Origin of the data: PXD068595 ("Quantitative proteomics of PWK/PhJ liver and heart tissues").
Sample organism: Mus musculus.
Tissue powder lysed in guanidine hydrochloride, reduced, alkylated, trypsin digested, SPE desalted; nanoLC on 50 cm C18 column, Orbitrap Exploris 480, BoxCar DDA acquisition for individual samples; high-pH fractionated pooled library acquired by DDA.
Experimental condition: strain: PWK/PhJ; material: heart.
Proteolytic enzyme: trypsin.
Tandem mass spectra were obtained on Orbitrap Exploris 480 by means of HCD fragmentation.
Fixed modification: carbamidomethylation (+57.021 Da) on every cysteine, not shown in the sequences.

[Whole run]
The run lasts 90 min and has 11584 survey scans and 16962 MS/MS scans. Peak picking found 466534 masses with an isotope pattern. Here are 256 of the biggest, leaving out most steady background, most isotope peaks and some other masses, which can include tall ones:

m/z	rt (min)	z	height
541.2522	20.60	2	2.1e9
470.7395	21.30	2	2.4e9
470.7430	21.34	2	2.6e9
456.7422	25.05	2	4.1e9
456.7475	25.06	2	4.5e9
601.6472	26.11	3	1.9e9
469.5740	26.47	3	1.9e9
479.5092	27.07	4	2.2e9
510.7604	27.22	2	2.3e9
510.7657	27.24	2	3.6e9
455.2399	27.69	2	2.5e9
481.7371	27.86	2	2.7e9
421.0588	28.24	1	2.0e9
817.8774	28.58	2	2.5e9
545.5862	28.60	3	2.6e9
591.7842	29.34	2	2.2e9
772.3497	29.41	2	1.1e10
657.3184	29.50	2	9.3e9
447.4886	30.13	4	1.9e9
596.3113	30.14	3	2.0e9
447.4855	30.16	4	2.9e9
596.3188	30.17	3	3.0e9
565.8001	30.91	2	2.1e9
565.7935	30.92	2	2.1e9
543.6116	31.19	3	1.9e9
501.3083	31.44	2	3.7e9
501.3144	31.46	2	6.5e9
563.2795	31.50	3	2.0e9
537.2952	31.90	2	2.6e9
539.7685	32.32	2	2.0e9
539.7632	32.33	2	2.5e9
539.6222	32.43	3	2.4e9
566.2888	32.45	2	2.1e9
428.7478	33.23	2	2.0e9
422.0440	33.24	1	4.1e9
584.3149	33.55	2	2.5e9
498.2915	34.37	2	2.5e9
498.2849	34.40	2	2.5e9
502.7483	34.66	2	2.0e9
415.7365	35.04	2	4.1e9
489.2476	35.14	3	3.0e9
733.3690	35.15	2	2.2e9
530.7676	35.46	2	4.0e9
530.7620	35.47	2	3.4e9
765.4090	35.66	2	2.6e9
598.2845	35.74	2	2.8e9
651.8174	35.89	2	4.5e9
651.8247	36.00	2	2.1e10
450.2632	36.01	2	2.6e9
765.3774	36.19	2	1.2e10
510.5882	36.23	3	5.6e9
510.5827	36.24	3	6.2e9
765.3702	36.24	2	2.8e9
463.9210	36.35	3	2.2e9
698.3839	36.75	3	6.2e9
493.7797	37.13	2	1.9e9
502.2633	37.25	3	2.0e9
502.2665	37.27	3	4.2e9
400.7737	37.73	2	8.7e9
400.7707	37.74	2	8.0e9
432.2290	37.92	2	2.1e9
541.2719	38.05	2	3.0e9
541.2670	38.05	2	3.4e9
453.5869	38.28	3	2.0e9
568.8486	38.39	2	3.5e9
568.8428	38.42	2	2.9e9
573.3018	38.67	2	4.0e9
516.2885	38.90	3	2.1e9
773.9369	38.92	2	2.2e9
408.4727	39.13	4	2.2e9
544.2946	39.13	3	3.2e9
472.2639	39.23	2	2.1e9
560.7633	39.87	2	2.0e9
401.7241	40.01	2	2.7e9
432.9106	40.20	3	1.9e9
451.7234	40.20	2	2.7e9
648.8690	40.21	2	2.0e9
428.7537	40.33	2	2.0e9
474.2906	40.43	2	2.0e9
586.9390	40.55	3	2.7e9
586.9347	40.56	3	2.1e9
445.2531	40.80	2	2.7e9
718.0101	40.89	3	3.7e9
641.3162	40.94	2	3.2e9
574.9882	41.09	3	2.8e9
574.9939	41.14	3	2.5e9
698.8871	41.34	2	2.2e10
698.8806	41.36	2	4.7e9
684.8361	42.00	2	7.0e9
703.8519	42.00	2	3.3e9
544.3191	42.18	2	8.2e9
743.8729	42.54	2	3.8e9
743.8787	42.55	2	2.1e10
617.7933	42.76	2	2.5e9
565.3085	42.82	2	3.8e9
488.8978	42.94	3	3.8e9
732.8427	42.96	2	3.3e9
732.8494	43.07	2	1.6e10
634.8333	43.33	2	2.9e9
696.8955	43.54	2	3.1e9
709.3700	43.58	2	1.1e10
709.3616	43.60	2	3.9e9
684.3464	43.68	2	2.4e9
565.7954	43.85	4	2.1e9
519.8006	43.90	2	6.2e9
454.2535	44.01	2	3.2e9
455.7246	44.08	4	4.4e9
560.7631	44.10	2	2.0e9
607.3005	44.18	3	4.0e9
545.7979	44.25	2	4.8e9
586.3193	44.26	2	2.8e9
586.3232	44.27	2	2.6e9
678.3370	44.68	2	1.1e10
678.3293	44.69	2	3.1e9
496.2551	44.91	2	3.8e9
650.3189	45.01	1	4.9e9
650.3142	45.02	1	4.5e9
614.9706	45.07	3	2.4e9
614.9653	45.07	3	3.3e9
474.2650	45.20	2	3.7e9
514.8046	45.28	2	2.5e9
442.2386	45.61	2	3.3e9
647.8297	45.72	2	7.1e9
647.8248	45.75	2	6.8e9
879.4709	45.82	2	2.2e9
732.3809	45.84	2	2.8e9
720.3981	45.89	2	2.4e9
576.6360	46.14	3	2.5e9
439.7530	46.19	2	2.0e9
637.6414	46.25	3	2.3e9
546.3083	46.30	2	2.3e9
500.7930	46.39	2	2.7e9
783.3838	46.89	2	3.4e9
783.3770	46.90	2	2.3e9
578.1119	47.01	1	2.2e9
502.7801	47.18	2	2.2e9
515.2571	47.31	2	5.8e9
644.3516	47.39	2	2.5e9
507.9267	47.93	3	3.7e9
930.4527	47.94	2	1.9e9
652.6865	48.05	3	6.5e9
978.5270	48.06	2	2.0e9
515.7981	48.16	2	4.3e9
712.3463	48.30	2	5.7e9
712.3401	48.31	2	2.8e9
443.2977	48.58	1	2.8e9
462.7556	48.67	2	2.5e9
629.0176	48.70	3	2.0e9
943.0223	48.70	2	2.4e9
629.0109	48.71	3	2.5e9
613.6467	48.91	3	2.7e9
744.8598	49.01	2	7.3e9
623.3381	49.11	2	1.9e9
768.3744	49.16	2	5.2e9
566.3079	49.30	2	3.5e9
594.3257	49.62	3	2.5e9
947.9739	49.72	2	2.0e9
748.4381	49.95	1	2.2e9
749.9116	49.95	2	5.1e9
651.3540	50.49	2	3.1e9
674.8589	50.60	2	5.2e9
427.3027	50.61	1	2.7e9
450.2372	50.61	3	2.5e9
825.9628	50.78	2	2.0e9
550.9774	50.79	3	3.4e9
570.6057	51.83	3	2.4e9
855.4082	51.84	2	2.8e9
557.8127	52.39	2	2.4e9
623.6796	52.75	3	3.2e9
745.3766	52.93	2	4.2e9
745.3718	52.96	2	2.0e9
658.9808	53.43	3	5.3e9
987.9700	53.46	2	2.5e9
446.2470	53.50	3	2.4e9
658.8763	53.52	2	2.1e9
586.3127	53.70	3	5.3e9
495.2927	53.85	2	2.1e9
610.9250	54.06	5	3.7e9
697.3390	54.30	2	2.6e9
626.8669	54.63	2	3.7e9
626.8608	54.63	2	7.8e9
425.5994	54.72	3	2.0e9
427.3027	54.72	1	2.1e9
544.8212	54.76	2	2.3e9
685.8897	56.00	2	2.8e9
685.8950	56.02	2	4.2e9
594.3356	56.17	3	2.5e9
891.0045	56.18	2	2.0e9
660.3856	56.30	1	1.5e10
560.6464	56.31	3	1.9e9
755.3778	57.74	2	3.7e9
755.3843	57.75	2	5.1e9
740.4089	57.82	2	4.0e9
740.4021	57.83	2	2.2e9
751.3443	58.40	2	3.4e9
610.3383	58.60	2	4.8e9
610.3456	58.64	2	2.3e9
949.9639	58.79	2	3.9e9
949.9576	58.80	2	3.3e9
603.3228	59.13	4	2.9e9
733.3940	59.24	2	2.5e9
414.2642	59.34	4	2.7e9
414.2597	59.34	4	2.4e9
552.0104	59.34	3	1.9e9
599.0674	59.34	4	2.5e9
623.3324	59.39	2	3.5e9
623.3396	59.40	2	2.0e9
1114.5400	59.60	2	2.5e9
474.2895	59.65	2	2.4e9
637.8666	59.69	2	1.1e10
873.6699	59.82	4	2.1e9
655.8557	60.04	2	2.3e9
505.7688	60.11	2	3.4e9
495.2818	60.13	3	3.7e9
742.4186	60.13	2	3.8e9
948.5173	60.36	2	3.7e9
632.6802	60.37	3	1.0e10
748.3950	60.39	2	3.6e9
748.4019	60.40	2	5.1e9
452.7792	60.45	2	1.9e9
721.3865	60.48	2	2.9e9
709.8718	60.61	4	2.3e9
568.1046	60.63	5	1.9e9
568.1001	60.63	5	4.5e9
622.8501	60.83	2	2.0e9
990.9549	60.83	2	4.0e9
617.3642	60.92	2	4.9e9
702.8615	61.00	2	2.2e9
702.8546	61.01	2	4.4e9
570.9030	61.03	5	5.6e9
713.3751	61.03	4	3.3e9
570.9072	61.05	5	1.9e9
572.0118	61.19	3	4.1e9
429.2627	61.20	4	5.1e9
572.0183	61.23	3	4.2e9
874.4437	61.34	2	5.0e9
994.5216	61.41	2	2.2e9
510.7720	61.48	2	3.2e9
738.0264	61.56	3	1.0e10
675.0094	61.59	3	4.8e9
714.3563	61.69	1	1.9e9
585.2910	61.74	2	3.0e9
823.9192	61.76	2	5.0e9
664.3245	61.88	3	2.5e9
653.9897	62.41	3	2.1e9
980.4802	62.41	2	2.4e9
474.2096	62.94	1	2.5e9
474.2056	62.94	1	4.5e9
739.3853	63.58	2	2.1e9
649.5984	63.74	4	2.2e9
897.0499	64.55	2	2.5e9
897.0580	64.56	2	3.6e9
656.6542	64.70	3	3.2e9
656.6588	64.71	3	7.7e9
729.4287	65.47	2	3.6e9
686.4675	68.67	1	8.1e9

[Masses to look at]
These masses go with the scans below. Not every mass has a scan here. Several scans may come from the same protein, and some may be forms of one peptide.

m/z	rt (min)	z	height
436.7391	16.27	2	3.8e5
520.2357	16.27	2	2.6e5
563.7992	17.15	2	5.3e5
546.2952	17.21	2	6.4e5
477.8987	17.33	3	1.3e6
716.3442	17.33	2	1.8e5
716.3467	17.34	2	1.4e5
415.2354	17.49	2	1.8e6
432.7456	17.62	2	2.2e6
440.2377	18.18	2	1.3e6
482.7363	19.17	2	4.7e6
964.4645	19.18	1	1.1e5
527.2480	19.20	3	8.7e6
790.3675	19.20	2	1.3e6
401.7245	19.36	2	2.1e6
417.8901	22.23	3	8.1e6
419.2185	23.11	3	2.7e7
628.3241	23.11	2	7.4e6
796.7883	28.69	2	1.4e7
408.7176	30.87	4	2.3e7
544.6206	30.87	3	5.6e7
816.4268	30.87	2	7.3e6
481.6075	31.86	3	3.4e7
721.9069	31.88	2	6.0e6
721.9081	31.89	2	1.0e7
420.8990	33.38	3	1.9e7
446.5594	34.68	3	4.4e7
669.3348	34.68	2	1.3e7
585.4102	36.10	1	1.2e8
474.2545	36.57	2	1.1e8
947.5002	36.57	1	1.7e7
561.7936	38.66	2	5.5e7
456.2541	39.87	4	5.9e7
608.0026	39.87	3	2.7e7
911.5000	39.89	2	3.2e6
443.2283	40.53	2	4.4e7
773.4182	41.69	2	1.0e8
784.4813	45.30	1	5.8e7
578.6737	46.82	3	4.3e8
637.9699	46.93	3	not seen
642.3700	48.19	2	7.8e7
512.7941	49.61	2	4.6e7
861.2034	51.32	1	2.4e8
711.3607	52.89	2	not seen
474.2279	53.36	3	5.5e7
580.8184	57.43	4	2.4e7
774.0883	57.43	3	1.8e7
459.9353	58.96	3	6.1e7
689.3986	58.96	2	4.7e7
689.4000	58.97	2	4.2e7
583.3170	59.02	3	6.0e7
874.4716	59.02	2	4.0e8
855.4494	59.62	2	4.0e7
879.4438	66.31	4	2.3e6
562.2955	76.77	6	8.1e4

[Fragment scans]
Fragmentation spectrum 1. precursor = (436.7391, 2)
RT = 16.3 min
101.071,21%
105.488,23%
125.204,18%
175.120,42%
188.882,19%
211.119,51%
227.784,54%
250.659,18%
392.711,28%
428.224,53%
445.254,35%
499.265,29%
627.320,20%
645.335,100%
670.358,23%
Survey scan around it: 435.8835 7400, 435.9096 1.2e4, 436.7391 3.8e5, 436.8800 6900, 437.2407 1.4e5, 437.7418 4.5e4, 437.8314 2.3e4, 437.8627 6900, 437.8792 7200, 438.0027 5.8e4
Putative IDs:
1. ARAEAQAR, very strong
Protein: LIM domain only 7 (Lmo7, A0AAQ4VMW3)
Fragment ions: 175.120 (y1), 445.254 (y4), 645.335 (y6), 428.224 (b4), 499.265 (b5), 627.320 (b6), 392.711 (y7-17(2+)), 211.119 (b2-17), 101.071 (immonium Q)

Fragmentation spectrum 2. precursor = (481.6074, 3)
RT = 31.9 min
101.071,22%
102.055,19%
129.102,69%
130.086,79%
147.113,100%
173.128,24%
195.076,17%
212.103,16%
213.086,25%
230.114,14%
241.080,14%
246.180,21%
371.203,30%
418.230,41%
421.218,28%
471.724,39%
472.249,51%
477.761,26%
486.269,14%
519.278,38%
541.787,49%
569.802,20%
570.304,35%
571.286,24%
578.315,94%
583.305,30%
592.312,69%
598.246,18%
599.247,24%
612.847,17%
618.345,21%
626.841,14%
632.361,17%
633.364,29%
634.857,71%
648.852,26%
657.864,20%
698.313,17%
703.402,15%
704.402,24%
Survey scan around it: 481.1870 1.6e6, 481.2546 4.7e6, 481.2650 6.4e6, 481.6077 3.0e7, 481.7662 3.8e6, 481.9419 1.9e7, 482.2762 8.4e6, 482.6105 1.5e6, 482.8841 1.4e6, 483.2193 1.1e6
Putative IDs:
1. RVDAENRLQTLK, very strong
Protein: Prelamin-A/C (Lmna, P48678)
Fragment ions: 147.113 (y1), 371.203 (b3), 571.286 (b5), 421.218 (b7(2+)), 477.761 (b8(2+)), 541.787 (b9(2+)), 592.312 (b10(2+)), 648.852 (b11(2+)), 129.102 (y1-18), 130.086 (y1-17), 634.857 (y11-18(2+)), 583.305 (b10-18(2+)), 212.103 (int(QT-18)), 230.114 (int(QT)), 101.071 (immonium Q), 102.055 (immonium E)

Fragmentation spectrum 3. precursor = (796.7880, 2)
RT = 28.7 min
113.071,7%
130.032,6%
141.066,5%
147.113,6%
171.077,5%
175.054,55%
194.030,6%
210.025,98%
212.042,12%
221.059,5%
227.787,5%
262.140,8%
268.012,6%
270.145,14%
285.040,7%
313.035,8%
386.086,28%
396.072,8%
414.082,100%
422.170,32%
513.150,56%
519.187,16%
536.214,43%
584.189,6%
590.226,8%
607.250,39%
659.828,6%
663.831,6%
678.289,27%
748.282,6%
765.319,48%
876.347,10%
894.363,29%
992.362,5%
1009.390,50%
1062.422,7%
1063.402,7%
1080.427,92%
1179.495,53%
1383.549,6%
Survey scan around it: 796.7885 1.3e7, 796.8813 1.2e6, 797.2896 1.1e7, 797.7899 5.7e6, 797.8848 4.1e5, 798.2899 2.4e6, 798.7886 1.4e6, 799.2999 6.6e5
Putative IDs: no reliable match

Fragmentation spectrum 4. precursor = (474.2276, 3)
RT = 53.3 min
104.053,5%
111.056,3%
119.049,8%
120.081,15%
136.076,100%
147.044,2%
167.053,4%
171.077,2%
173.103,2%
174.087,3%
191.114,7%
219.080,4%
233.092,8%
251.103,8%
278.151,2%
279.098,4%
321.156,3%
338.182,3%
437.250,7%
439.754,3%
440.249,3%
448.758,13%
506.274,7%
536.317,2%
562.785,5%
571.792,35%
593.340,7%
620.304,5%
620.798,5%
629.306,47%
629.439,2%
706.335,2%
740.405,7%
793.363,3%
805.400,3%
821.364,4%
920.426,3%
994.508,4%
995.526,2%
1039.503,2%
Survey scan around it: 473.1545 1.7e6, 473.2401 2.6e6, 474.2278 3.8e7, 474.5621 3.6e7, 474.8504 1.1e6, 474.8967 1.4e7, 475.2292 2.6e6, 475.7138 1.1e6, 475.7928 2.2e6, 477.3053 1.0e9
Putative IDs:
1. YDM(ox)DRFGVVFR, moderate
Protein: NADH dehydrogenase [ubiquinone] iron-sulfur protein 7, mitochondrial (Ndufs7, Q9DC70), if the peptide is right
Fragment ions: 995.526 (y8), 571.792 (y9(2+)), 629.306 (y10(2+)), 279.098 (b2), 562.785 (y9-18(2+)), 620.304 (y10-18(2+)), 620.798 (y10-17(2+)), 251.103 (a2), 104.053 (immonium M), 120.081 (immonium F), 136.076 (immonium Y)

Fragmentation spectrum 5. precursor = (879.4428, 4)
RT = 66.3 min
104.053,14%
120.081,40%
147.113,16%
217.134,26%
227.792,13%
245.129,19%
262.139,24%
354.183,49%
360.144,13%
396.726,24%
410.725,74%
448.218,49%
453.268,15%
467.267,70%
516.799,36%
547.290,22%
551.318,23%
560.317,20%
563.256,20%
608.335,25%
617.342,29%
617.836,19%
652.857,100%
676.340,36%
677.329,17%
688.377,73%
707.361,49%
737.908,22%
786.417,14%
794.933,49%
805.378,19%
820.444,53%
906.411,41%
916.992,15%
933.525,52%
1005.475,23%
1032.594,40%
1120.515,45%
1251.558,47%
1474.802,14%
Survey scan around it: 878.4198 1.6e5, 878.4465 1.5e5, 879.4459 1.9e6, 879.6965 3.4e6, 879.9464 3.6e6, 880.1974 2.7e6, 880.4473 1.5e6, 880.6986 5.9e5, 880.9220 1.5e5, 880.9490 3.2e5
Putative IDs:
1. RHQGIDILVSNAAVNPFFGNLMDVTEEVWDK, very strong
Protein: Dehydrogenase/reductase SDR family member 4 (Dhrs4, Q99LB2)
Fragment ions: 147.113 (y1), 262.139 (y2), 448.218 (y3), 547.290 (y4), 805.378 (y6), 906.411 (y7), 1005.475 (y8), 1120.515 (y9), 1251.558 (y10), 707.361 (b6), 354.183 (b6(2+)), 820.444 (b7), 410.725 (b7(2+)), 933.525 (b8), 467.267 (b8(2+)), 1032.594 (b9), 516.799 (b9(2+)), 560.317 (b10(2+)), 617.342 (b11(2+)), 652.857 (b12(2+)), 688.377 (b13(2+)), 1474.802 (b14), 737.908 (b14(2+)), 794.933 (b15(2+)), 916.992 (b17(2+)), 551.318 (b10-18(2+)), 608.335 (b11-18(2+)), 786.417 (b15-17(2+)), 217.134 (int(PF-28)), 245.129 (int(PF)), 676.340 (int(PFFGNL)), 104.053 (immonium M), 120.081 (immonium F)

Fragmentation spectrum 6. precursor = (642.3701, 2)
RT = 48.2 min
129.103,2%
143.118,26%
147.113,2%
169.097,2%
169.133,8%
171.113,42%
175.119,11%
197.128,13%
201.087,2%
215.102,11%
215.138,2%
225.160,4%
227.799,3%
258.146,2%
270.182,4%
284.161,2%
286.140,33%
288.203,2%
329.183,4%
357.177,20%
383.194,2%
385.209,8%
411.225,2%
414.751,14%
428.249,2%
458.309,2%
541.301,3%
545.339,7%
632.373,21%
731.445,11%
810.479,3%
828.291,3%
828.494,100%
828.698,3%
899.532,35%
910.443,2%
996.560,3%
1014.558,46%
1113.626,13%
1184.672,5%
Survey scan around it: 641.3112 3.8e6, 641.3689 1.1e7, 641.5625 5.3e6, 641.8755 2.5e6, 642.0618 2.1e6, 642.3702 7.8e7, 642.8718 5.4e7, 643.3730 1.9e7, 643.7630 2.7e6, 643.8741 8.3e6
Putative IDs:
1. VAVDAPVSSVALR, very strong
Protein: Regucalcin (Rgn, Q64374)
Fragment ions: 175.119 (y1), 288.203 (y2), 458.309 (y4), 545.339 (y5), 632.373 (y6), 731.445 (y7), 828.494 (y8), 414.751 (y8(2+)), 899.532 (y9), 1014.558 (y10), 1113.626 (y11), 1184.672 (y12), 171.113 (b2), 270.182 (b3), 385.209 (b4), 810.479 (y8-18), 143.118 (a2), 169.097 (int(AP)), 169.133 (int(PV-28)), 197.128 (int(PV)), 215.102 (int(VD)), 258.146 (int(SVA)), 284.161 (int(PVS)), 286.140 (int(AVD)), 357.177 (int(AVDA)), 383.194 (int(VDAP)), 541.301 (int(PVSSVA))

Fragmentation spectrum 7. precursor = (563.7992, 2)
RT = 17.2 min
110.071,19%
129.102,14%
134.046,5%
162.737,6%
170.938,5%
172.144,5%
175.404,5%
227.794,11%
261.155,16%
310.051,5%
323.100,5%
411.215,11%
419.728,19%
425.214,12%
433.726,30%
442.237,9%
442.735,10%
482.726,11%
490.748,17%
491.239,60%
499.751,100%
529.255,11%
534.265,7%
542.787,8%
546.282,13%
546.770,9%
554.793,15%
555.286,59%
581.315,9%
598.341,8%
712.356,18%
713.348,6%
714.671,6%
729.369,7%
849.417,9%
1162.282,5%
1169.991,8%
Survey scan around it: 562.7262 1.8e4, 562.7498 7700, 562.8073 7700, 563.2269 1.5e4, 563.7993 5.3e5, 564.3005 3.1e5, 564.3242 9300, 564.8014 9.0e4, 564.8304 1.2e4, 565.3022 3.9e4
Putative IDs:
1. RRGVEMHNK, strong
Protein: Hexokinase-2 (Hk2, O08528)
Fragment ions: 261.155 (y2), 529.255 (y4), 598.341 (b5), 729.369 (b6), 433.726 (b7(2+)), 490.748 (b8(2+)), 129.102 (y1-18), 581.315 (b5-17), 712.356 (b6-17), 849.417 (b7-17), 425.214 (b7-17(2+)), 554.793 (p-18(2+)), 555.286 (p-17(2+)), 110.071 (immonium H)

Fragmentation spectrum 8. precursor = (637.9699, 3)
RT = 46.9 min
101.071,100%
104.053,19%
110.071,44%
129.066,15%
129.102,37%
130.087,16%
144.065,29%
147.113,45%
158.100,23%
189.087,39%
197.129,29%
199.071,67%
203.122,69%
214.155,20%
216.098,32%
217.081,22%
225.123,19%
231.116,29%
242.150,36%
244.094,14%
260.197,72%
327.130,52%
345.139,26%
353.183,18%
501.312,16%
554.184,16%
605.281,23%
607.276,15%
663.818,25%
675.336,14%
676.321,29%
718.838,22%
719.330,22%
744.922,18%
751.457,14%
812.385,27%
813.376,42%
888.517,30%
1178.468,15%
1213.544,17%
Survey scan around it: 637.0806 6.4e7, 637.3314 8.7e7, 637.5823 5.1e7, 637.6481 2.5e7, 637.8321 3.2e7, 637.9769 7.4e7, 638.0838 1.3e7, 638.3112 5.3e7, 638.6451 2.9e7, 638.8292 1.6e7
Putative IDs: none found

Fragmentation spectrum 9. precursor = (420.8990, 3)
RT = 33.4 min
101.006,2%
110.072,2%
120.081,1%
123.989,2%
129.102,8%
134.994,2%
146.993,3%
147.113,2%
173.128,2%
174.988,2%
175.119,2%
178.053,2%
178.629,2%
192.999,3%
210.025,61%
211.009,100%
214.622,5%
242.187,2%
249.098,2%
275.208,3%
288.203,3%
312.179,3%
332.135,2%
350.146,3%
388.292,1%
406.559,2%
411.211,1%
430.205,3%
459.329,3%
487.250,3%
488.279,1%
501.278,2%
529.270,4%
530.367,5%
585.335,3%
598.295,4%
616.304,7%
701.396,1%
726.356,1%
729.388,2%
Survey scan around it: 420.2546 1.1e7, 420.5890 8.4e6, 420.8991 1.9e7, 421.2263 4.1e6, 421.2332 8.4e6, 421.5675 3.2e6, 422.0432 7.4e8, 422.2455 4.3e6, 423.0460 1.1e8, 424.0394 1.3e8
Putative IDs:
1. RRDFTPAELR, strong
Protein: Membrane-associated progesterone receptor component 1 (Pgrmc1, O55022)
Fragment ions: 175.119 (y1), 288.203 (y2), 488.279 (y4), 585.335 (y5), 214.622 (b3(2+)), 487.250 (b8(2+)), 411.211 (b3-17), 120.081 (immonium F)
Probably mixed in: ERSGVSLAALKK, 3+, precursor 420.25. Ions: 147.113 (y1), 275.208 (y2), 388.292 (y3), 430.205 (b4), 459.329 (y4), 529.270 (b5), 530.367 (y5), 616.304 (b6), 729.388 (b7)

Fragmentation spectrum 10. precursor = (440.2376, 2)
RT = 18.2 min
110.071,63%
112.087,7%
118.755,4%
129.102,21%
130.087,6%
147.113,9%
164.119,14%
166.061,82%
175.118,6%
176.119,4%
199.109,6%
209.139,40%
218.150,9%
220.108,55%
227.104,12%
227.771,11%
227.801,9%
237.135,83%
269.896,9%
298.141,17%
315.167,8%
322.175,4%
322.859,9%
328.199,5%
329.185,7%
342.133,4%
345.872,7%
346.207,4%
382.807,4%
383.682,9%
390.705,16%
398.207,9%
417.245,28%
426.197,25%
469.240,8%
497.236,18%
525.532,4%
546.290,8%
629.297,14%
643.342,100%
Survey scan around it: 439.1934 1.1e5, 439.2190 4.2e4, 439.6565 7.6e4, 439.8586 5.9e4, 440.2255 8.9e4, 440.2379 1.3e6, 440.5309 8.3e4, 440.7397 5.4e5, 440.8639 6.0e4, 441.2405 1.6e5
Putative IDs:
1. VHPEAQAK, very strong
Protein: Proteasome activator complex subunit 1 (Psme1, P97371)
Fragment ions: 147.113 (y1), 218.150 (y2), 346.207 (y3), 417.245 (y4), 546.290 (y5), 643.342 (y6), 322.175 (y6(2+)), 390.705 (y7(2+)), 237.135 (b2), 129.102 (y1-18), 130.087 (y1-17), 328.199 (y3-18), 329.185 (y3-17), 209.139 (a2), 199.109 (int(PE-28)), 227.104 (int(PE)), 298.141 (int(PEA)), 426.197 (int(PEAQ)), 497.236 (int(PEAQA)), 110.071 (immonium H)

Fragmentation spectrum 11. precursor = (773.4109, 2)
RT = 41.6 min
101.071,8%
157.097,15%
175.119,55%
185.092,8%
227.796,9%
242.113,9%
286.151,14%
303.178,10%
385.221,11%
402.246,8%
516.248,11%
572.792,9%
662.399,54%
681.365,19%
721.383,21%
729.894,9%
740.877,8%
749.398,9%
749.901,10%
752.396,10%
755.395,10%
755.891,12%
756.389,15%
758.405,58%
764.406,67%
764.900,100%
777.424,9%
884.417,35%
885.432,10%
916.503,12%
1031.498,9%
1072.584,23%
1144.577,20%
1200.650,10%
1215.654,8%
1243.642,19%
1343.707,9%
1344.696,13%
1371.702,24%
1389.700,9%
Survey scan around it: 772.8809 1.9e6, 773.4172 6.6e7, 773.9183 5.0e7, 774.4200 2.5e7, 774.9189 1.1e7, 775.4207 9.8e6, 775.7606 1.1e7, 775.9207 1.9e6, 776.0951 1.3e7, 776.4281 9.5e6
Putative IDs:
1. SPGSQGVRDFIVQR, very strong
Protein: NADH dehydrogenase [ubiquinone] 1 alpha subcomplex subunit 2 (Ndufa2, Q9CQ75)
Fragment ions: 175.119 (y1), 303.178 (y2), 402.246 (y3), 662.399 (y5), 777.424 (y6), 681.365 (y12(2+)), 729.894 (y13(2+)), 185.092 (b2), 242.113 (b3), 884.417 (b9), 1031.498 (b10), 516.248 (b10(2+)), 1144.577 (b11), 572.792 (b11(2+)), 1243.642 (b12), 1371.702 (b13), 286.151 (y2-17), 385.221 (y3-17), 916.503 (y7-17), 1072.584 (y9-17), 1200.650 (y10-17), 1343.707 (y12-18), 1344.696 (y12-17), 721.383 (y13-17(2+)), 157.097 (a2), 1215.654 (a12), 764.406 (p-18(2+)), 764.900 (p-17(2+)), 101.071 (immonium Q)

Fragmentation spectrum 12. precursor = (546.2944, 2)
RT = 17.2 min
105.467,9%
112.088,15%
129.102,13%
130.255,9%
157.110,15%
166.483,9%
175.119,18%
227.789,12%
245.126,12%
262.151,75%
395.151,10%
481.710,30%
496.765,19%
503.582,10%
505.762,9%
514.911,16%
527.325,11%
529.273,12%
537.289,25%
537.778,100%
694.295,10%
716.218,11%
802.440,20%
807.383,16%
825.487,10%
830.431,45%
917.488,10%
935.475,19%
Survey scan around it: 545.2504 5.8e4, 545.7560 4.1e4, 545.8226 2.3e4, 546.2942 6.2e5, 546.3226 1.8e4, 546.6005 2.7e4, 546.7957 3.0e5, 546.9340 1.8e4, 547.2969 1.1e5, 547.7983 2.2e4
Putative IDs:
1. RKLESSESR, very strong
Protein: Prelamin-A/C (Lmna, P48678)
Fragment ions: 175.119 (y1), 262.151 (y2), 694.295 (y6), 807.383 (y7), 935.475 (y8), 527.325 (b4), 830.431 (b7), 245.126 (y2-17), 802.440 (a7), 537.289 (p-18(2+)), 537.778 (p-17(2+)), 112.088 (immonium R-17)

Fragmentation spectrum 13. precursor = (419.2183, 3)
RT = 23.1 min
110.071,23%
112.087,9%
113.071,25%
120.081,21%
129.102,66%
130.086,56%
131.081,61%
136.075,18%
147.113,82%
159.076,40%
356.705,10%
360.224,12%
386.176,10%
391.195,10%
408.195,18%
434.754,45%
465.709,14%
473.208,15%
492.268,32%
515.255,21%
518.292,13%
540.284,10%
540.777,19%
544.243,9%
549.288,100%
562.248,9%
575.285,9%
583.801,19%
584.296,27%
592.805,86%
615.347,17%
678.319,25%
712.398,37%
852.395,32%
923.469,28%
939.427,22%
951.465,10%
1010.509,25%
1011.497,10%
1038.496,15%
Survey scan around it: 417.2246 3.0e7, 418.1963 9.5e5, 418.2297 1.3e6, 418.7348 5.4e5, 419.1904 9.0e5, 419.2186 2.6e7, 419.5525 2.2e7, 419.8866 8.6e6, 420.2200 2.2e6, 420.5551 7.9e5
Putative IDs:
1. ASNDRPPGTGGVK, very strong
Protein: Adenylosuccinate synthetase isozyme 1 (Adss1, P28650)
Fragment ions: 147.113 (y1), 360.224 (y4), 518.292 (y6), 615.347 (y7), 712.398 (y8), 356.705 (y8(2+)), 434.754 (y9(2+)), 492.268 (y10(2+)), 549.288 (y11(2+)), 592.805 (y12(2+)), 159.076 (b2), 544.243 (b5), 129.102 (y1-18), 130.086 (y1-17), 540.284 (y11-18(2+)), 540.777 (y11-17(2+)), 583.801 (y12-18(2+)), 584.296 (y12-17(2+)), 131.081 (a2), 386.176 (int(NDR)), 473.208 (int(SNDR)), 112.087 (immonium R-17)

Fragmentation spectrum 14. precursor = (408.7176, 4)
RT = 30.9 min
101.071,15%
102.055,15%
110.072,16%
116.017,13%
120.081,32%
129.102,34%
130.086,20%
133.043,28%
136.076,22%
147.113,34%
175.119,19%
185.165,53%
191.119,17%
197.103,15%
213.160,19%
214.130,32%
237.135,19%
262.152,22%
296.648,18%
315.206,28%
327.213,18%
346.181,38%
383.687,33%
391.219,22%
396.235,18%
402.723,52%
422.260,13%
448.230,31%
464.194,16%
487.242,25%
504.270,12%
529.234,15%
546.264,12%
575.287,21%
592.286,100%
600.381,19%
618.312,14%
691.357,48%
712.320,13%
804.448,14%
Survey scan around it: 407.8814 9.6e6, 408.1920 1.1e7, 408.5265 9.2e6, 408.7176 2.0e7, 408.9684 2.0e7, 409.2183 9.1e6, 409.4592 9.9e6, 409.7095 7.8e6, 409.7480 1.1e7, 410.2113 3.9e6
Putative IDs:
1. GRICNQVLVCERK, very strong
Protein: Succinate--CoA ligase [ADP-forming] subunit beta, mitochondrial (Sucla2, Q9Z2I9)
Fragment ions: 147.113 (y1), 592.286 (y4), 296.648 (y4(2+)), 691.357 (y5), 346.181 (y5(2+)), 804.448 (y6), 402.723 (y6(2+)), 214.130 (b2), 327.213 (b3), 487.242 (b4), 129.102 (y1-18), 130.086 (y1-17), 197.103 (b2-17), 712.320 (b6-17), 185.165 (int(VL-28)), 213.160 (int(VL)), 101.071 (immonium Q), 102.055 (immonium E), 133.043 (immonium C(cam))

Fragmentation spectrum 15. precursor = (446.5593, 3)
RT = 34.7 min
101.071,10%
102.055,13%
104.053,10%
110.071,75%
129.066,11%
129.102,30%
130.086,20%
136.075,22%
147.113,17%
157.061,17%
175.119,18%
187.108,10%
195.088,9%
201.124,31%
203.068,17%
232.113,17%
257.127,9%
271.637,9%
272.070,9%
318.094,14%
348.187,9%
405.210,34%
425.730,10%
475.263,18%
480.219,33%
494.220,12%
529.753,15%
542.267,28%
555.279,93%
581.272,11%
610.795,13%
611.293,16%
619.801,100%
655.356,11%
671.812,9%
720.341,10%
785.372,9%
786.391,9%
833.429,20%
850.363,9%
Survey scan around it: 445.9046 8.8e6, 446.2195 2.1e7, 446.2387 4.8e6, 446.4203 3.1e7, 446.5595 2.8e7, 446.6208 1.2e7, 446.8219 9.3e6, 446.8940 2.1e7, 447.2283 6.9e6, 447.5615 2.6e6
Putative IDs:
1. VECVLRENYR, very strong
Protein: Regucalcin (Rgn, Q64374)
Fragment ions: 175.119 (y1), 581.272 (y4), 425.730 (y6(2+)), 475.263 (y7(2+)), 555.279 (y8(2+)), 619.801 (y9(2+)), 720.341 (y5-17), 833.429 (y6-17), 610.795 (y9-18(2+)), 611.293 (y9-17(2+)), 201.124 (a2), 102.055 (immonium E), 136.075 (immonium Y)
Probably mixed in: VSDDVYRNHVAGQMLHGGGSK, 5+, precursor 446.22. Ions: 147.113 (y1), 187.108 (b2), 348.187 (y4), 405.210 (y5), 542.267 (y6), 655.356 (y7), 786.391 (y8)

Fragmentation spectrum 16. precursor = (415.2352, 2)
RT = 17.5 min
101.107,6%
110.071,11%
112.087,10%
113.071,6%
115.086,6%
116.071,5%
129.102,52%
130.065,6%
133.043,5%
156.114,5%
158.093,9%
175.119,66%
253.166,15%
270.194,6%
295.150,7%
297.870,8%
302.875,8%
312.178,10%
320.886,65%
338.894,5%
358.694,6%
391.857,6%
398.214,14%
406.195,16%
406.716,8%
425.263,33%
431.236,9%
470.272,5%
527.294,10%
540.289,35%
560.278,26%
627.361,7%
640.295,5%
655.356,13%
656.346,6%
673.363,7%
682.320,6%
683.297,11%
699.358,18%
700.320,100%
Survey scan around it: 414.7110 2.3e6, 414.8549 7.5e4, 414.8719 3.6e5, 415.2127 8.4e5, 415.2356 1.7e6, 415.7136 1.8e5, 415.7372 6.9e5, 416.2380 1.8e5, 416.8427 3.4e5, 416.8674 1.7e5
Putative IDs:
1. IREAGQR, strong
Protein: Hexokinase-2 (Hk2, O08528)
Fragment ions: 175.119 (y1), 431.236 (y4), 560.278 (y5), 358.694 (y6(2+)), 270.194 (b2), 470.272 (b4), 527.294 (b5), 655.356 (b6), 158.093 (y1-17), 699.358 (y6-17), 253.166 (b2-17), 627.361 (a6), 112.087 (immonium R-17)

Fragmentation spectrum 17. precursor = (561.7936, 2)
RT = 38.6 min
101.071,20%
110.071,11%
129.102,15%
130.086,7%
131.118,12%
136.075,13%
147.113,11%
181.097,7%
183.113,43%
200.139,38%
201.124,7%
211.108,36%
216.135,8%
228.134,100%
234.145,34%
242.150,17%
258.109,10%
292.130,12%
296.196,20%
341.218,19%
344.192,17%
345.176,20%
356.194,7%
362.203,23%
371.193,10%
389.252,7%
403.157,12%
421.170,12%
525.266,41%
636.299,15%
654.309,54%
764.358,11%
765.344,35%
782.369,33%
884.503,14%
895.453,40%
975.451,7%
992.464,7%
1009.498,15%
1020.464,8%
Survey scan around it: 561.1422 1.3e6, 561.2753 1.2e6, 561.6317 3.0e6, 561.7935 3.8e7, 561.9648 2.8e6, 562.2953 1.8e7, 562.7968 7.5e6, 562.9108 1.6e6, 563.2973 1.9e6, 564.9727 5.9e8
Putative IDs: not identified

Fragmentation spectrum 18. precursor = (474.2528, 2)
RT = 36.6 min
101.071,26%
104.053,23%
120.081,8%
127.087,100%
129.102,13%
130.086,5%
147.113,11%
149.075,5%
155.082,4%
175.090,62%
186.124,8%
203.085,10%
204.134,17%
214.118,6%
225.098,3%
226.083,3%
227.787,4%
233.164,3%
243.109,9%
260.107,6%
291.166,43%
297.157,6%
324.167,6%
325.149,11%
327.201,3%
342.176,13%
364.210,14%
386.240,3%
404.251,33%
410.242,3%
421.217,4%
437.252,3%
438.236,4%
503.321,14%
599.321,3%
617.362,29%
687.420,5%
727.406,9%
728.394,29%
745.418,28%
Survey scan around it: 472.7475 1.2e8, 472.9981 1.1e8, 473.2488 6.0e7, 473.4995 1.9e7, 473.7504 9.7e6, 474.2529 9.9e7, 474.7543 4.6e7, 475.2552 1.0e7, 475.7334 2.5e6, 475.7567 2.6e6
Putative IDs:
1. AMQNVLSGK, very strong
Protein: NADH dehydrogenase [ubiquinone] 1 alpha subcomplex subunit 2 (Ndufa2, Q9CQ75)
Fragment ions: 147.113 (y1), 204.134 (y2), 291.166 (y3), 404.251 (y4), 503.321 (y5), 617.362 (y6), 745.418 (y7), 203.085 (b2), 129.102 (y1-18), 130.086 (y1-17), 186.124 (y2-18), 386.240 (y4-18), 727.406 (y7-18), 728.394 (y7-17), 364.210 (y7-18(2+)), 175.090 (a2), 214.118 (int(NV)), 243.109 (int(QN)), 260.107 (int(MQ)), 327.201 (int(NVL)), 342.176 (int(QNV)), 101.071 (immonium Q), 104.053 (immonium M)

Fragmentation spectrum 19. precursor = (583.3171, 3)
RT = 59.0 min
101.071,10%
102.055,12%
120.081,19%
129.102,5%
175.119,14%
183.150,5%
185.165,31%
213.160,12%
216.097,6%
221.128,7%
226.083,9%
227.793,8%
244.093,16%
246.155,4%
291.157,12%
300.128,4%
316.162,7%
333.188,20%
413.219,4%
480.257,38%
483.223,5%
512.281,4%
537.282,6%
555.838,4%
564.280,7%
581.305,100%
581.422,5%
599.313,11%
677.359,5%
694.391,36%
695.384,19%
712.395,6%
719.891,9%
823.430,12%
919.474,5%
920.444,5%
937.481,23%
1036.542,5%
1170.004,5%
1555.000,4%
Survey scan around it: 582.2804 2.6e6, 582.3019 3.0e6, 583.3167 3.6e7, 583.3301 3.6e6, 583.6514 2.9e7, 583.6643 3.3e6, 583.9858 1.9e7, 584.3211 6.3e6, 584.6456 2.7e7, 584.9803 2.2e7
Putative IDs:
1. VIGNQSLVNELTFSAR, very strong
Protein: Delta(3,5)-Delta(2,4)-dienoyl-CoA isomerase, mitochondrial (Ech1, O35459)
Fragment ions: 175.119 (y1), 246.155 (y2), 333.188 (y3), 480.257 (y4), 581.305 (y5), 291.157 (y5(2+)), 694.391 (y6), 823.430 (y7), 937.481 (y8), 1036.542 (y9), 213.160 (b2), 512.281 (b5), 599.313 (b6), 712.395 (b7), 316.162 (y3-17), 564.280 (y5-17), 677.359 (y6-17), 919.474 (y8-18), 920.444 (y8-17), 695.384 (b7-17), 185.165 (a2), 216.097 (int(QS)), 226.083 (int(NE-18)), 244.093 (int(NE)), 300.128 (int(GNQ)), 101.071 (immonium Q), 102.055 (immonium E), 120.081 (immonium F)

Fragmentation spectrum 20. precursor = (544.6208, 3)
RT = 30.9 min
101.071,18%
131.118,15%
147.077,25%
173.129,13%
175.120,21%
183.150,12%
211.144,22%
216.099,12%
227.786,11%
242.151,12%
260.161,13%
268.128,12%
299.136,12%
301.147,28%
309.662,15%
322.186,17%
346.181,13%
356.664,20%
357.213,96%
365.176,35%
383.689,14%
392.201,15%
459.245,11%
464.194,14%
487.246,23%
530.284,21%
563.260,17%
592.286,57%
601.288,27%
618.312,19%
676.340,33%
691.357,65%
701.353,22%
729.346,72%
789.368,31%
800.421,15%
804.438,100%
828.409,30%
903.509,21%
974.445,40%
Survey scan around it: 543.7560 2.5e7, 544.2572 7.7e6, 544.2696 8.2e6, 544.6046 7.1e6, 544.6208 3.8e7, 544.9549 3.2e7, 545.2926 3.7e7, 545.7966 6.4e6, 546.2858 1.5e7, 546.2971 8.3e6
The same neutral mass as scan 14, in a different charge state and at about the same time. The peaks in common include that scan's b4, y4, y5, y5(2+) and y6.
Putative IDs:
1. GRICNQVLVCERK, very strong
Protein: Succinate--CoA ligase [ADP-forming] subunit beta, mitochondrial (Sucla2, Q9Z2I9)
Fragment ions: 592.286 (y4), 691.357 (y5), 346.181 (y5(2+)), 804.438 (y6), 903.509 (y7), 487.246 (b4), 601.288 (b5), 301.147 (b5(2+)), 729.346 (b6), 365.176 (b6(2+)), 828.409 (b7), 701.353 (y11-17(2+)), 356.664 (b6-17(2+)), 800.421 (a7), 101.071 (immonium Q)
Probably mixed in: IQSQTVGQGSDAHFR, 3+, precursor 544.27. Ions: 175.120 (y1), 242.151 (b2), 322.186 (y2), 459.245 (y3), 530.284 (y4), 789.368 (y7), 974.445 (y9)

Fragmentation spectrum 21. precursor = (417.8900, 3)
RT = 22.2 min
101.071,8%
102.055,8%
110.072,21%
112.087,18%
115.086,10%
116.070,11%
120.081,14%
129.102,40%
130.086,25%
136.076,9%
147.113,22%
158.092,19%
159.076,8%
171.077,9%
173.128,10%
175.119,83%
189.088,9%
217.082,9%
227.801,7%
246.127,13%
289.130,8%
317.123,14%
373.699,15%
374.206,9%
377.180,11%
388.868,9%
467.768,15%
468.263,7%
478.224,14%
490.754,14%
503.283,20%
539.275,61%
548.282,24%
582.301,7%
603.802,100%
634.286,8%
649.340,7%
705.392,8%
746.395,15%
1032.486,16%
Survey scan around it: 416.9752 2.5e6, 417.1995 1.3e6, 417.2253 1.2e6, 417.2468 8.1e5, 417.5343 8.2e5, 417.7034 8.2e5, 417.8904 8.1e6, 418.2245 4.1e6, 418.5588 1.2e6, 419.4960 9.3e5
Putative IDs: no reliable match

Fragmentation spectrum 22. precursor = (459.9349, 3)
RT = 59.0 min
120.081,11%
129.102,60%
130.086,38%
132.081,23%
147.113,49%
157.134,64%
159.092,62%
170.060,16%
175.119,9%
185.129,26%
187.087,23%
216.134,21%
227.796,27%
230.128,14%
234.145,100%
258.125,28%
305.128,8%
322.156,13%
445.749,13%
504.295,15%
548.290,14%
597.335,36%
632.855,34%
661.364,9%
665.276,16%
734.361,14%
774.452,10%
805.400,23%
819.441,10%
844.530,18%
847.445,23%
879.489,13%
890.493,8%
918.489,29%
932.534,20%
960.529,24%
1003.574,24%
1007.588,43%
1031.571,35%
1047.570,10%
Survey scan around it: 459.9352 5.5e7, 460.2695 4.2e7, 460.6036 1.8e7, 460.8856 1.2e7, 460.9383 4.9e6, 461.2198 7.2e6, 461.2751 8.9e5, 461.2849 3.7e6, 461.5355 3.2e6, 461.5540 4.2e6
Putative IDs:
1. IAWYLRDLISK, very strong
Protein: Delta(3,5)-Delta(2,4)-dienoyl-CoA isomerase, mitochondrial (Ech1, O35459)
Fragment ions: 147.113 (y1), 234.145 (y2), 844.530 (y7), 1007.588 (y8), 504.295 (y8(2+)), 597.335 (y9(2+)), 632.855 (y10(2+)), 185.129 (b2), 918.489 (b7), 1031.571 (b8), 129.102 (y1-18), 130.086 (y1-17), 216.134 (y2-18), 157.134 (a2), 890.493 (a7), 1003.574 (a8), 230.128 (int(AW-28)), 258.125 (int(AW)), 159.092 (immonium W)

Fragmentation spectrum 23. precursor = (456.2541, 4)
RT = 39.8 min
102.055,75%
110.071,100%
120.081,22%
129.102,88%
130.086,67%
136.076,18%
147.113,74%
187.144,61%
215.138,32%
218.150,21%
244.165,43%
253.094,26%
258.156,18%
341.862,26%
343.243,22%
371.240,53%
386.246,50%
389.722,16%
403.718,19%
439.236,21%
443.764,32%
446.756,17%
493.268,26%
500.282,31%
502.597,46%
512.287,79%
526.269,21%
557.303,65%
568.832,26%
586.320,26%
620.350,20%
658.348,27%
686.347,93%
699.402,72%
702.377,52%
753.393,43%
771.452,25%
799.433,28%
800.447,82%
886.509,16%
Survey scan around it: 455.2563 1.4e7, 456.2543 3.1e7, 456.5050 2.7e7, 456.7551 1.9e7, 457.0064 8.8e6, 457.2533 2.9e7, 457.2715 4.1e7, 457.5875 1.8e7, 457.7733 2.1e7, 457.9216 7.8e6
Putative IDs:
1. RTLEGELHDLRGQVAK, very strong
Protein: Prelamin-A/C (Lmna, P48678)
Fragment ions: 147.113 (y1), 218.150 (y2), 386.246 (y7(2+)), 886.509 (y8), 443.764 (y8(2+)), 512.287 (y9(2+)), 341.862 (y9(3+)), 568.832 (y10(2+)), 258.156 (b2), 371.240 (b3), 500.282 (b4), 557.303 (b5), 686.347 (b6), 799.433 (b7), 526.269 (b9(2+)), 753.393 (b13(2+)), 502.597 (b13(3+)), 129.102 (y1-18), 130.086 (y1-17), 343.243 (a3), 658.348 (a6), 187.144 (int(TL-28)), 215.138 (int(TL)), 253.094 (int(HD)), 102.055 (immonium E), 110.071 (immonium H)

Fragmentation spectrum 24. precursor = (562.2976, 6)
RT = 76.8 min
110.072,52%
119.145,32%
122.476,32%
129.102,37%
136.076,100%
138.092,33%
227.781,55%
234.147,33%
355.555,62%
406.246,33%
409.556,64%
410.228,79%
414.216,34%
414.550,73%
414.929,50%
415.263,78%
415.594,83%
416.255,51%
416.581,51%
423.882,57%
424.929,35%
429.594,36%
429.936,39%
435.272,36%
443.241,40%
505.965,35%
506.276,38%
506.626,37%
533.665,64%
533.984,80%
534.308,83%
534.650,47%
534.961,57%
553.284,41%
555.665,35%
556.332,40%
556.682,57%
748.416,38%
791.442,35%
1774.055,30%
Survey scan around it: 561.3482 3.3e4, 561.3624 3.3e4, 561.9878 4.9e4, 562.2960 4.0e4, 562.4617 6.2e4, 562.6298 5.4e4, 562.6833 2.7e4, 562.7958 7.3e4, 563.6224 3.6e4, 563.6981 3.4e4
Putative IDs: unidentified

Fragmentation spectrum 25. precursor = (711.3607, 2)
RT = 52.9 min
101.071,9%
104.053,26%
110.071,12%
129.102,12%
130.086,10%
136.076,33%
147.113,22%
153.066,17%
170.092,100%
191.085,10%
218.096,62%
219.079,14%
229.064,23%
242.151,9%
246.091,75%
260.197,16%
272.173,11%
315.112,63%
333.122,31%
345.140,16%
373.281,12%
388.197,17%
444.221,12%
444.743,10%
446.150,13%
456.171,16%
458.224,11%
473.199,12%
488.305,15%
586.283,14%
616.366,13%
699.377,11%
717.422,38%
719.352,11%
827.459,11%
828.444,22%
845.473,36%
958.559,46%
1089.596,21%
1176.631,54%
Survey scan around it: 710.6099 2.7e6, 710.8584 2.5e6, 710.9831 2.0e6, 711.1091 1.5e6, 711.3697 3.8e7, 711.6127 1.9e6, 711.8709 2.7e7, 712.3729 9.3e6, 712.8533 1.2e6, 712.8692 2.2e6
Putative IDs:
1. NMSMLQTQDIIK, very strong
Protein: Delta(3,5)-Delta(2,4)-dienoyl-CoA isomerase, mitochondrial (Ech1, O35459)
Fragment ions: 147.113 (y1), 260.197 (y2), 373.281 (y3), 488.305 (y4), 616.366 (y5), 845.473 (y7), 958.559 (y8), 1089.596 (y9), 1176.631 (y10), 246.091 (b2), 333.122 (b3), 129.102 (y1-18), 130.086 (y1-17), 827.459 (y7-18), 828.444 (y7-17), 229.064 (b2-17), 315.112 (b3-18), 446.150 (b4-18), 218.096 (a2), 191.085 (int(MS-28)), 219.079 (int(MS)), 242.151 (int(LQ)), 345.140 (int(TQD)), 458.224 (int(TQDI)), 473.199 (int(QTQD)), 101.071 (immonium Q), 104.053 (immonium M)

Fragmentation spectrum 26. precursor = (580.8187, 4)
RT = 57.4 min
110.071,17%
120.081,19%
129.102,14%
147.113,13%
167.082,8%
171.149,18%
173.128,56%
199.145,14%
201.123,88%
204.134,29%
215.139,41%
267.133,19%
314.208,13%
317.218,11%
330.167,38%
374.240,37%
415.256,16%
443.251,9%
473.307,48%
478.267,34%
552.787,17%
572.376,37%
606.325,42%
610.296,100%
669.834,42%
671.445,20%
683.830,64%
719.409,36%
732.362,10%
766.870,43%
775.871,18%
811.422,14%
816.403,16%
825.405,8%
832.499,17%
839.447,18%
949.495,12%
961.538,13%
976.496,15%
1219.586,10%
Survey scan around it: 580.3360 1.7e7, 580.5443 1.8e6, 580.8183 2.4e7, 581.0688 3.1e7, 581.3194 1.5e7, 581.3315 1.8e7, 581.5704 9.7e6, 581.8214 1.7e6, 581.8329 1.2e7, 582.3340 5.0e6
Putative IDs:
1. TRTFYGLHQDFPSVVVVGLGK, very strong
Protein: Cytosol aminopeptidase (Lap3, Q9CPY7)
Fragment ions: 147.113 (y1), 204.134 (y2), 317.218 (y3), 374.240 (y4), 473.307 (y5), 572.376 (y6), 671.445 (y7), 839.447 (b7), 976.496 (b8), 552.787 (b9(2+)), 1219.586 (b10), 610.296 (b10(2+)), 683.830 (b11(2+)), 732.362 (b12(2+)), 775.871 (b13(2+)), 825.405 (b14(2+)), 129.102 (y1-18), 766.870 (b13-18(2+)), 816.403 (b14-18(2+)), 171.149 (int(VV-28)), 199.145 (int(VV)), 110.071 (immonium H), 120.081 (immonium F)
Probably mixed in: SLEIIGAPFSK, 2+, precursor 581.33. Ions: 201.123 (b2), 330.167 (b3), 443.251 (b4), 478.267 (y4), 606.325 (y6), 719.409 (y7), 961.538 (y9)

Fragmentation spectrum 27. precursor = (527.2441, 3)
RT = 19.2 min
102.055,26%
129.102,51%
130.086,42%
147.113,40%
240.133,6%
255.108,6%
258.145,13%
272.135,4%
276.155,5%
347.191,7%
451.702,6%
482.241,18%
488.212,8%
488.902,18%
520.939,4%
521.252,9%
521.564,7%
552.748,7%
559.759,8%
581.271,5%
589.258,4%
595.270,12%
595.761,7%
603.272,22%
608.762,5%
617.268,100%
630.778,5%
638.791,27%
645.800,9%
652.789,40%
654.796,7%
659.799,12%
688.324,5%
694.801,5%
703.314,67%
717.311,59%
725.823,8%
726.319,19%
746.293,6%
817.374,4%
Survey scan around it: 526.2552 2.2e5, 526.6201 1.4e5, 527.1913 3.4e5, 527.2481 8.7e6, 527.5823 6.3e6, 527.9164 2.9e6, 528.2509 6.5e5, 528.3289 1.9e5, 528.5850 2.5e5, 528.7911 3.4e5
Putative IDs:
1. DRSEEERTTEAEK, very strong
Protein: Moesin (Msn, P26041)
Fragment ions: 147.113 (y1), 276.155 (y2), 347.191 (y3), 482.241 (y8(2+)), 654.796 (y11(2+)), 488.902 (y12(3+)), 272.135 (b2), 488.212 (b4), 746.293 (b6), 451.702 (b7(2+)), 552.748 (b9(2+)), 617.268 (b10(2+)), 652.789 (b11(2+)), 717.311 (b12(2+)), 129.102 (y1-18), 130.086 (y1-17), 258.145 (y2-18), 645.800 (y11-18(2+)), 255.108 (b2-17), 608.762 (b10-17(2+)), 521.564 (p-17(3+)), 102.055 (immonium E)

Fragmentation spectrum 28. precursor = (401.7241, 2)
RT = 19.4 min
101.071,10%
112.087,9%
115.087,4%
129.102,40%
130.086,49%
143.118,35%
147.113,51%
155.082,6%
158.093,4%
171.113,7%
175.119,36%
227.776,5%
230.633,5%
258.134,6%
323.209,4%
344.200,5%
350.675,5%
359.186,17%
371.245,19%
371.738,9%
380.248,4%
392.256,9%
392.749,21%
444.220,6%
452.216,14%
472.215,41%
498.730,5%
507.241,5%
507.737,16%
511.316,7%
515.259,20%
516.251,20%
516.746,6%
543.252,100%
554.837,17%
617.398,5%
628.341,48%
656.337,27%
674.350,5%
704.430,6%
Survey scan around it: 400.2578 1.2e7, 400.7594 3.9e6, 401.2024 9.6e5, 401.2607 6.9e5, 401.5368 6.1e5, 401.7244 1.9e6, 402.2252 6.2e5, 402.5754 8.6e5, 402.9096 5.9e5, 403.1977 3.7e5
Putative IDs:
1. GREEAIK, strong
Protein: Myosin-11 (Myh11, O08638)
Fragment ions: 147.113 (y1), 472.215 (b4), 543.252 (b5), 656.337 (b6), 129.102 (y1-18), 130.086 (y1-17), 444.220 (a4), 515.259 (a5), 628.341 (a6), 112.087 (immonium R-17)

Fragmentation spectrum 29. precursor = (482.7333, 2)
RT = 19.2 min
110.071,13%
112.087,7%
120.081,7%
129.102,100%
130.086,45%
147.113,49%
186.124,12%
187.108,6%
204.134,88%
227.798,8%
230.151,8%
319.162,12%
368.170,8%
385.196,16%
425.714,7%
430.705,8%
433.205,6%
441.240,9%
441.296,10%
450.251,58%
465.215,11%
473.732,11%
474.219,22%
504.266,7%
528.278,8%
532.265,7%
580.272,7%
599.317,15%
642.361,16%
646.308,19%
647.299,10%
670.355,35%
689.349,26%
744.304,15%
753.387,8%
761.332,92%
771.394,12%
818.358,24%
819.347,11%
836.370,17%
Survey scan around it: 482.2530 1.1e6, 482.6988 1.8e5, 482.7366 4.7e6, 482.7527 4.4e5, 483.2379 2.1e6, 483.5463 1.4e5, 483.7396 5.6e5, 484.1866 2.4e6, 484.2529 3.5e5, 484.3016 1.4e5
Putative IDs:
1. NNRFNDGK, very strong
Protein: Regucalcin (Rgn, Q64374)
Fragment ions: 147.113 (y1), 204.134 (y2), 319.162 (y3), 433.205 (y4), 580.272 (y5), 425.714 (y7(2+)), 385.196 (b3), 532.265 (b4), 646.308 (b5), 761.332 (b6), 818.358 (b7), 129.102 (y1-18), 130.086 (y1-17), 186.124 (y2-18), 187.108 (y2-17), 368.170 (b3-17), 744.304 (b6-17), 504.266 (a4), 473.732 (p-18(2+)), 474.219 (p-17(2+)), 112.087 (immonium R-17), 120.081 (immonium F)

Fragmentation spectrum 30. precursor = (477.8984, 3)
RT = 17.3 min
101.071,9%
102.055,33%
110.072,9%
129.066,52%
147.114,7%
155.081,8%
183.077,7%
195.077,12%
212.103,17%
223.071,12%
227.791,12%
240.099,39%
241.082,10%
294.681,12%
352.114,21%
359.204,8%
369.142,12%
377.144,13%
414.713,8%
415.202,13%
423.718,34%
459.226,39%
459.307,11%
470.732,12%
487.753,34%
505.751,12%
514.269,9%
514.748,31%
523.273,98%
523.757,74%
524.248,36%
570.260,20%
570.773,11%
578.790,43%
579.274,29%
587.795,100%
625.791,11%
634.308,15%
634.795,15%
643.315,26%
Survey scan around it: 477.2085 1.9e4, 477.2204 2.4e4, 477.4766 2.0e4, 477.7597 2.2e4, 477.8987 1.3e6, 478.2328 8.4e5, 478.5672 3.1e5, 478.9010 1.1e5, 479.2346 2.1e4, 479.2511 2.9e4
Putative IDs:
1. EQEAQEEERRK, very strong
Protein: LIM domain only 7 (Lmo7, A0AAQ4VMW3)
Fragment ions: 147.114 (y1), 459.307 (y3), 294.681 (y4(2+)), 359.204 (y5(2+)), 423.718 (y6(2+)), 487.753 (y7(2+)), 523.273 (y8(2+)), 587.795 (y9(2+)), 414.713 (y6-18(2+)), 514.269 (y8-18(2+)), 578.790 (y9-18(2+)), 579.274 (y9-17(2+)), 643.315 (y10-17(2+)), 240.099 (b2-18), 241.082 (b2-17), 369.142 (b3-18), 102.055 (a1), 101.071 (immonium Q)

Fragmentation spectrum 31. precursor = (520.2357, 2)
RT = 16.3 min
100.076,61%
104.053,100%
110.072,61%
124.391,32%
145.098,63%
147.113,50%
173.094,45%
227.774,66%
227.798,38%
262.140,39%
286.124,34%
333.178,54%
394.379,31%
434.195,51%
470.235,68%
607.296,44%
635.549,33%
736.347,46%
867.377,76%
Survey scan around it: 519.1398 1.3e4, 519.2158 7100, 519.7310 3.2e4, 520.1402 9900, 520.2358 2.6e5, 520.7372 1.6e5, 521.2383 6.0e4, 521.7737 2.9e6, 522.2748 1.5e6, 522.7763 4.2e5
Putative IDs:
1. ATMEHHADK, very strong
Protein: [Pyruvate dehydrogenase (acetyl-transferring)] kinase isozyme 1, mitochondrial (Pdk1, Q8BFP9)
Fragment ions: 147.113 (y1), 262.140 (y2), 333.178 (y3), 470.235 (y4), 607.296 (y5), 736.347 (y6), 867.377 (y7), 434.195 (y7(2+)), 173.094 (b2), 286.124 (b3-18), 145.098 (a2), 104.053 (immonium M), 110.072 (immonium H)

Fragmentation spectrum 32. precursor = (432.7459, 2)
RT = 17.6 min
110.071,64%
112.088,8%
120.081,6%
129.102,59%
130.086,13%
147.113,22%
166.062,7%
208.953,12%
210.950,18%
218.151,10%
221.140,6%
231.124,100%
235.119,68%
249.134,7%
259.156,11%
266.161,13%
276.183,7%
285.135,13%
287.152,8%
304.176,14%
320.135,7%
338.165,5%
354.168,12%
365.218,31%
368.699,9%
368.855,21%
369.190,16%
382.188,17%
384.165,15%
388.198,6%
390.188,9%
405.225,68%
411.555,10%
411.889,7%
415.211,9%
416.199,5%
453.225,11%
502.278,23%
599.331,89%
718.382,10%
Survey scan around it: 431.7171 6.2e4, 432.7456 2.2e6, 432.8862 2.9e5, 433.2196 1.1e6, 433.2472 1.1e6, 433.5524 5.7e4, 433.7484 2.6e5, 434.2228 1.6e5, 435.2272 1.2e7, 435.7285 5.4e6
Putative IDs:
1. KHPHFAK, very strong
Protein: Hexokinase-2 (Hk2, O08528)
Fragment ions: 147.113 (y1), 218.151 (y2), 365.218 (y3), 502.278 (y4), 599.331 (y5), 368.699 (y6(2+)), 266.161 (b2), 718.382 (b6), 129.102 (y1-18), 130.086 (y1-17), 249.134 (b2-17), 382.188 (int(PHF)), 453.225 (int(PHFA)), 110.071 (immonium H), 120.081 (immonium F)

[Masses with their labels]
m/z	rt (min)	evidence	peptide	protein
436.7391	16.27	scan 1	ARAEAQAR	Lmo7
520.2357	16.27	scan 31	ATMEHHADK	Pdk1
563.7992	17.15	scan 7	RRGVEMHNK	Hk2
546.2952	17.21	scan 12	RKLESSESR	Lmna
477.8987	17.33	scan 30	EQEAQEEERRK	Lmo7
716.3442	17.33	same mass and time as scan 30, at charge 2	EQEAQEEERRK	Lmo7
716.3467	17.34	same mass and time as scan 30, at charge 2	EQEAQEEERRK	Lmo7
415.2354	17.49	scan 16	IREAGQR	Hk2
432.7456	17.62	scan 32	KHPHFAK	Hk2
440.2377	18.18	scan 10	VHPEAQAK	Psme1
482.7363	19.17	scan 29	NNRFNDGK	Rgn
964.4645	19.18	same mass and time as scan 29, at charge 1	NNRFNDGK	Rgn
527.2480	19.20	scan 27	DRSEEERTTEAEK	Msn
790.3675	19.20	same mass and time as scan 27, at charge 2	DRSEEERTTEAEK	Msn
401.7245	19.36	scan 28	GREEAIK	Myh11
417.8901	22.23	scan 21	unassigned	-
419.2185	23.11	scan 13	ASNDRPPGTGGVK	Adss1
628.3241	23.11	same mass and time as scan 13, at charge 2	ASNDRPPGTGGVK	Adss1
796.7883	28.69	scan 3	unassigned	-
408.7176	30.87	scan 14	GRICNQVLVCERK	Sucla2
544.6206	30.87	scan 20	GRICNQVLVCERK	Sucla2
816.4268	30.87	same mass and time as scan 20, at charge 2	GRICNQVLVCERK	Sucla2
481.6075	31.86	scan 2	RVDAENRLQTLK	Lmna
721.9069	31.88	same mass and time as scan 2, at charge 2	RVDAENRLQTLK	Lmna
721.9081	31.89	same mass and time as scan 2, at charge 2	RVDAENRLQTLK	Lmna
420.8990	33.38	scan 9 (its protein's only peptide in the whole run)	RRDFTPAELR	Pgrmc1 (rests on one peptide)
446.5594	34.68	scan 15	VECVLRENYR	Rgn
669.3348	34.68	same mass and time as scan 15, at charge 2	VECVLRENYR	Rgn
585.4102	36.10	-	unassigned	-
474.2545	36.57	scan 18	AMQNVLSGK	Ndufa2
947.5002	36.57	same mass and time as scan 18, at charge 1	AMQNVLSGK	Ndufa2
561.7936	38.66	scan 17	unassigned	-
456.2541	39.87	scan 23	RTLEGELHDLRGQVAK	Lmna
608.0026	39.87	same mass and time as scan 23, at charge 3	RTLEGELHDLRGQVAK	Lmna
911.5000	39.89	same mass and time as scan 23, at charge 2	RTLEGELHDLRGQVAK	Lmna
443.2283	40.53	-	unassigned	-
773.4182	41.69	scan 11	SPGSQGVRDFIVQR	Ndufa2
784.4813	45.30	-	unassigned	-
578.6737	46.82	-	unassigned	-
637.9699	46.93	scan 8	unassigned	-
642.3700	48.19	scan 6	VAVDAPVSSVALR	Rgn
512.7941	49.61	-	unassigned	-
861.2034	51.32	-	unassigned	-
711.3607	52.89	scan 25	NMSMLQTQDIIK	Ech1
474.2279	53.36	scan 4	YDM(ox)DRFGVVFR (uncertain)	Ndufs7, if the peptide is right
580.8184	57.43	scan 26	TRTFYGLHQDFPSVVVVGLGK	Lap3
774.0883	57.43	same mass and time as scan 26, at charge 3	TRTFYGLHQDFPSVVVVGLGK	Lap3
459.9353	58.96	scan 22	IAWYLRDLISK	Ech1
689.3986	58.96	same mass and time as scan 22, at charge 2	IAWYLRDLISK	Ech1
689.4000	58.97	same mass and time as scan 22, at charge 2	IAWYLRDLISK	Ech1
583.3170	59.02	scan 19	VIGNQSLVNELTFSAR	Ech1
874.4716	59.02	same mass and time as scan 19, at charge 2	VIGNQSLVNELTFSAR	Ech1
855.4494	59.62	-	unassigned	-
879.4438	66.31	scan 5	RHQGIDILVSNAAVNPFFGNLMDVTEEVWDK	Dhrs4
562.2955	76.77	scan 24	unassigned	-

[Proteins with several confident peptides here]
- Scans 1 and 30: 2 peptides of LIM domain only 7 (Lmo7, A0AAQ4VMW3). These scans cover residues 1357-1367 and 1395-1402 of its 1713 residues.
- Scans 2, 12 and 23: 3 peptides of Prelamin-A/C (Lmna, P48678). These scans cover residues 156-171, 190-201 and 419-427 of its 665 residues.
- Scans 6, 15 and 29: 3 peptides of Regucalcin (Rgn, Q64374). These scans cover residues 6-15, 52-64 and 99-106 of its 299 residues.
- Scans 7, 16 and 32: 3 peptides of Hexokinase-2 (Hk2, O08528). These scans cover residues 419-425, 550-558 and 911-917 of its 917 residues.
- Scans 11 and 18: 2 peptides of NADH dehydrogenase [ubiquinone] 1 alpha subcomplex subunit 2 (Ndufa2, Q9CQ75). These scans cover residues 27-40 and 90-98 of its 99 residues.
- Scans 19, 22 and 25: 3 peptides of Delta(3,5)-Delta(2,4)-dienoyl-CoA isomerase, mitochondrial (Ech1, O35459). These scans cover residues 137-147, 214-229 and 297-308 of its 327 residues.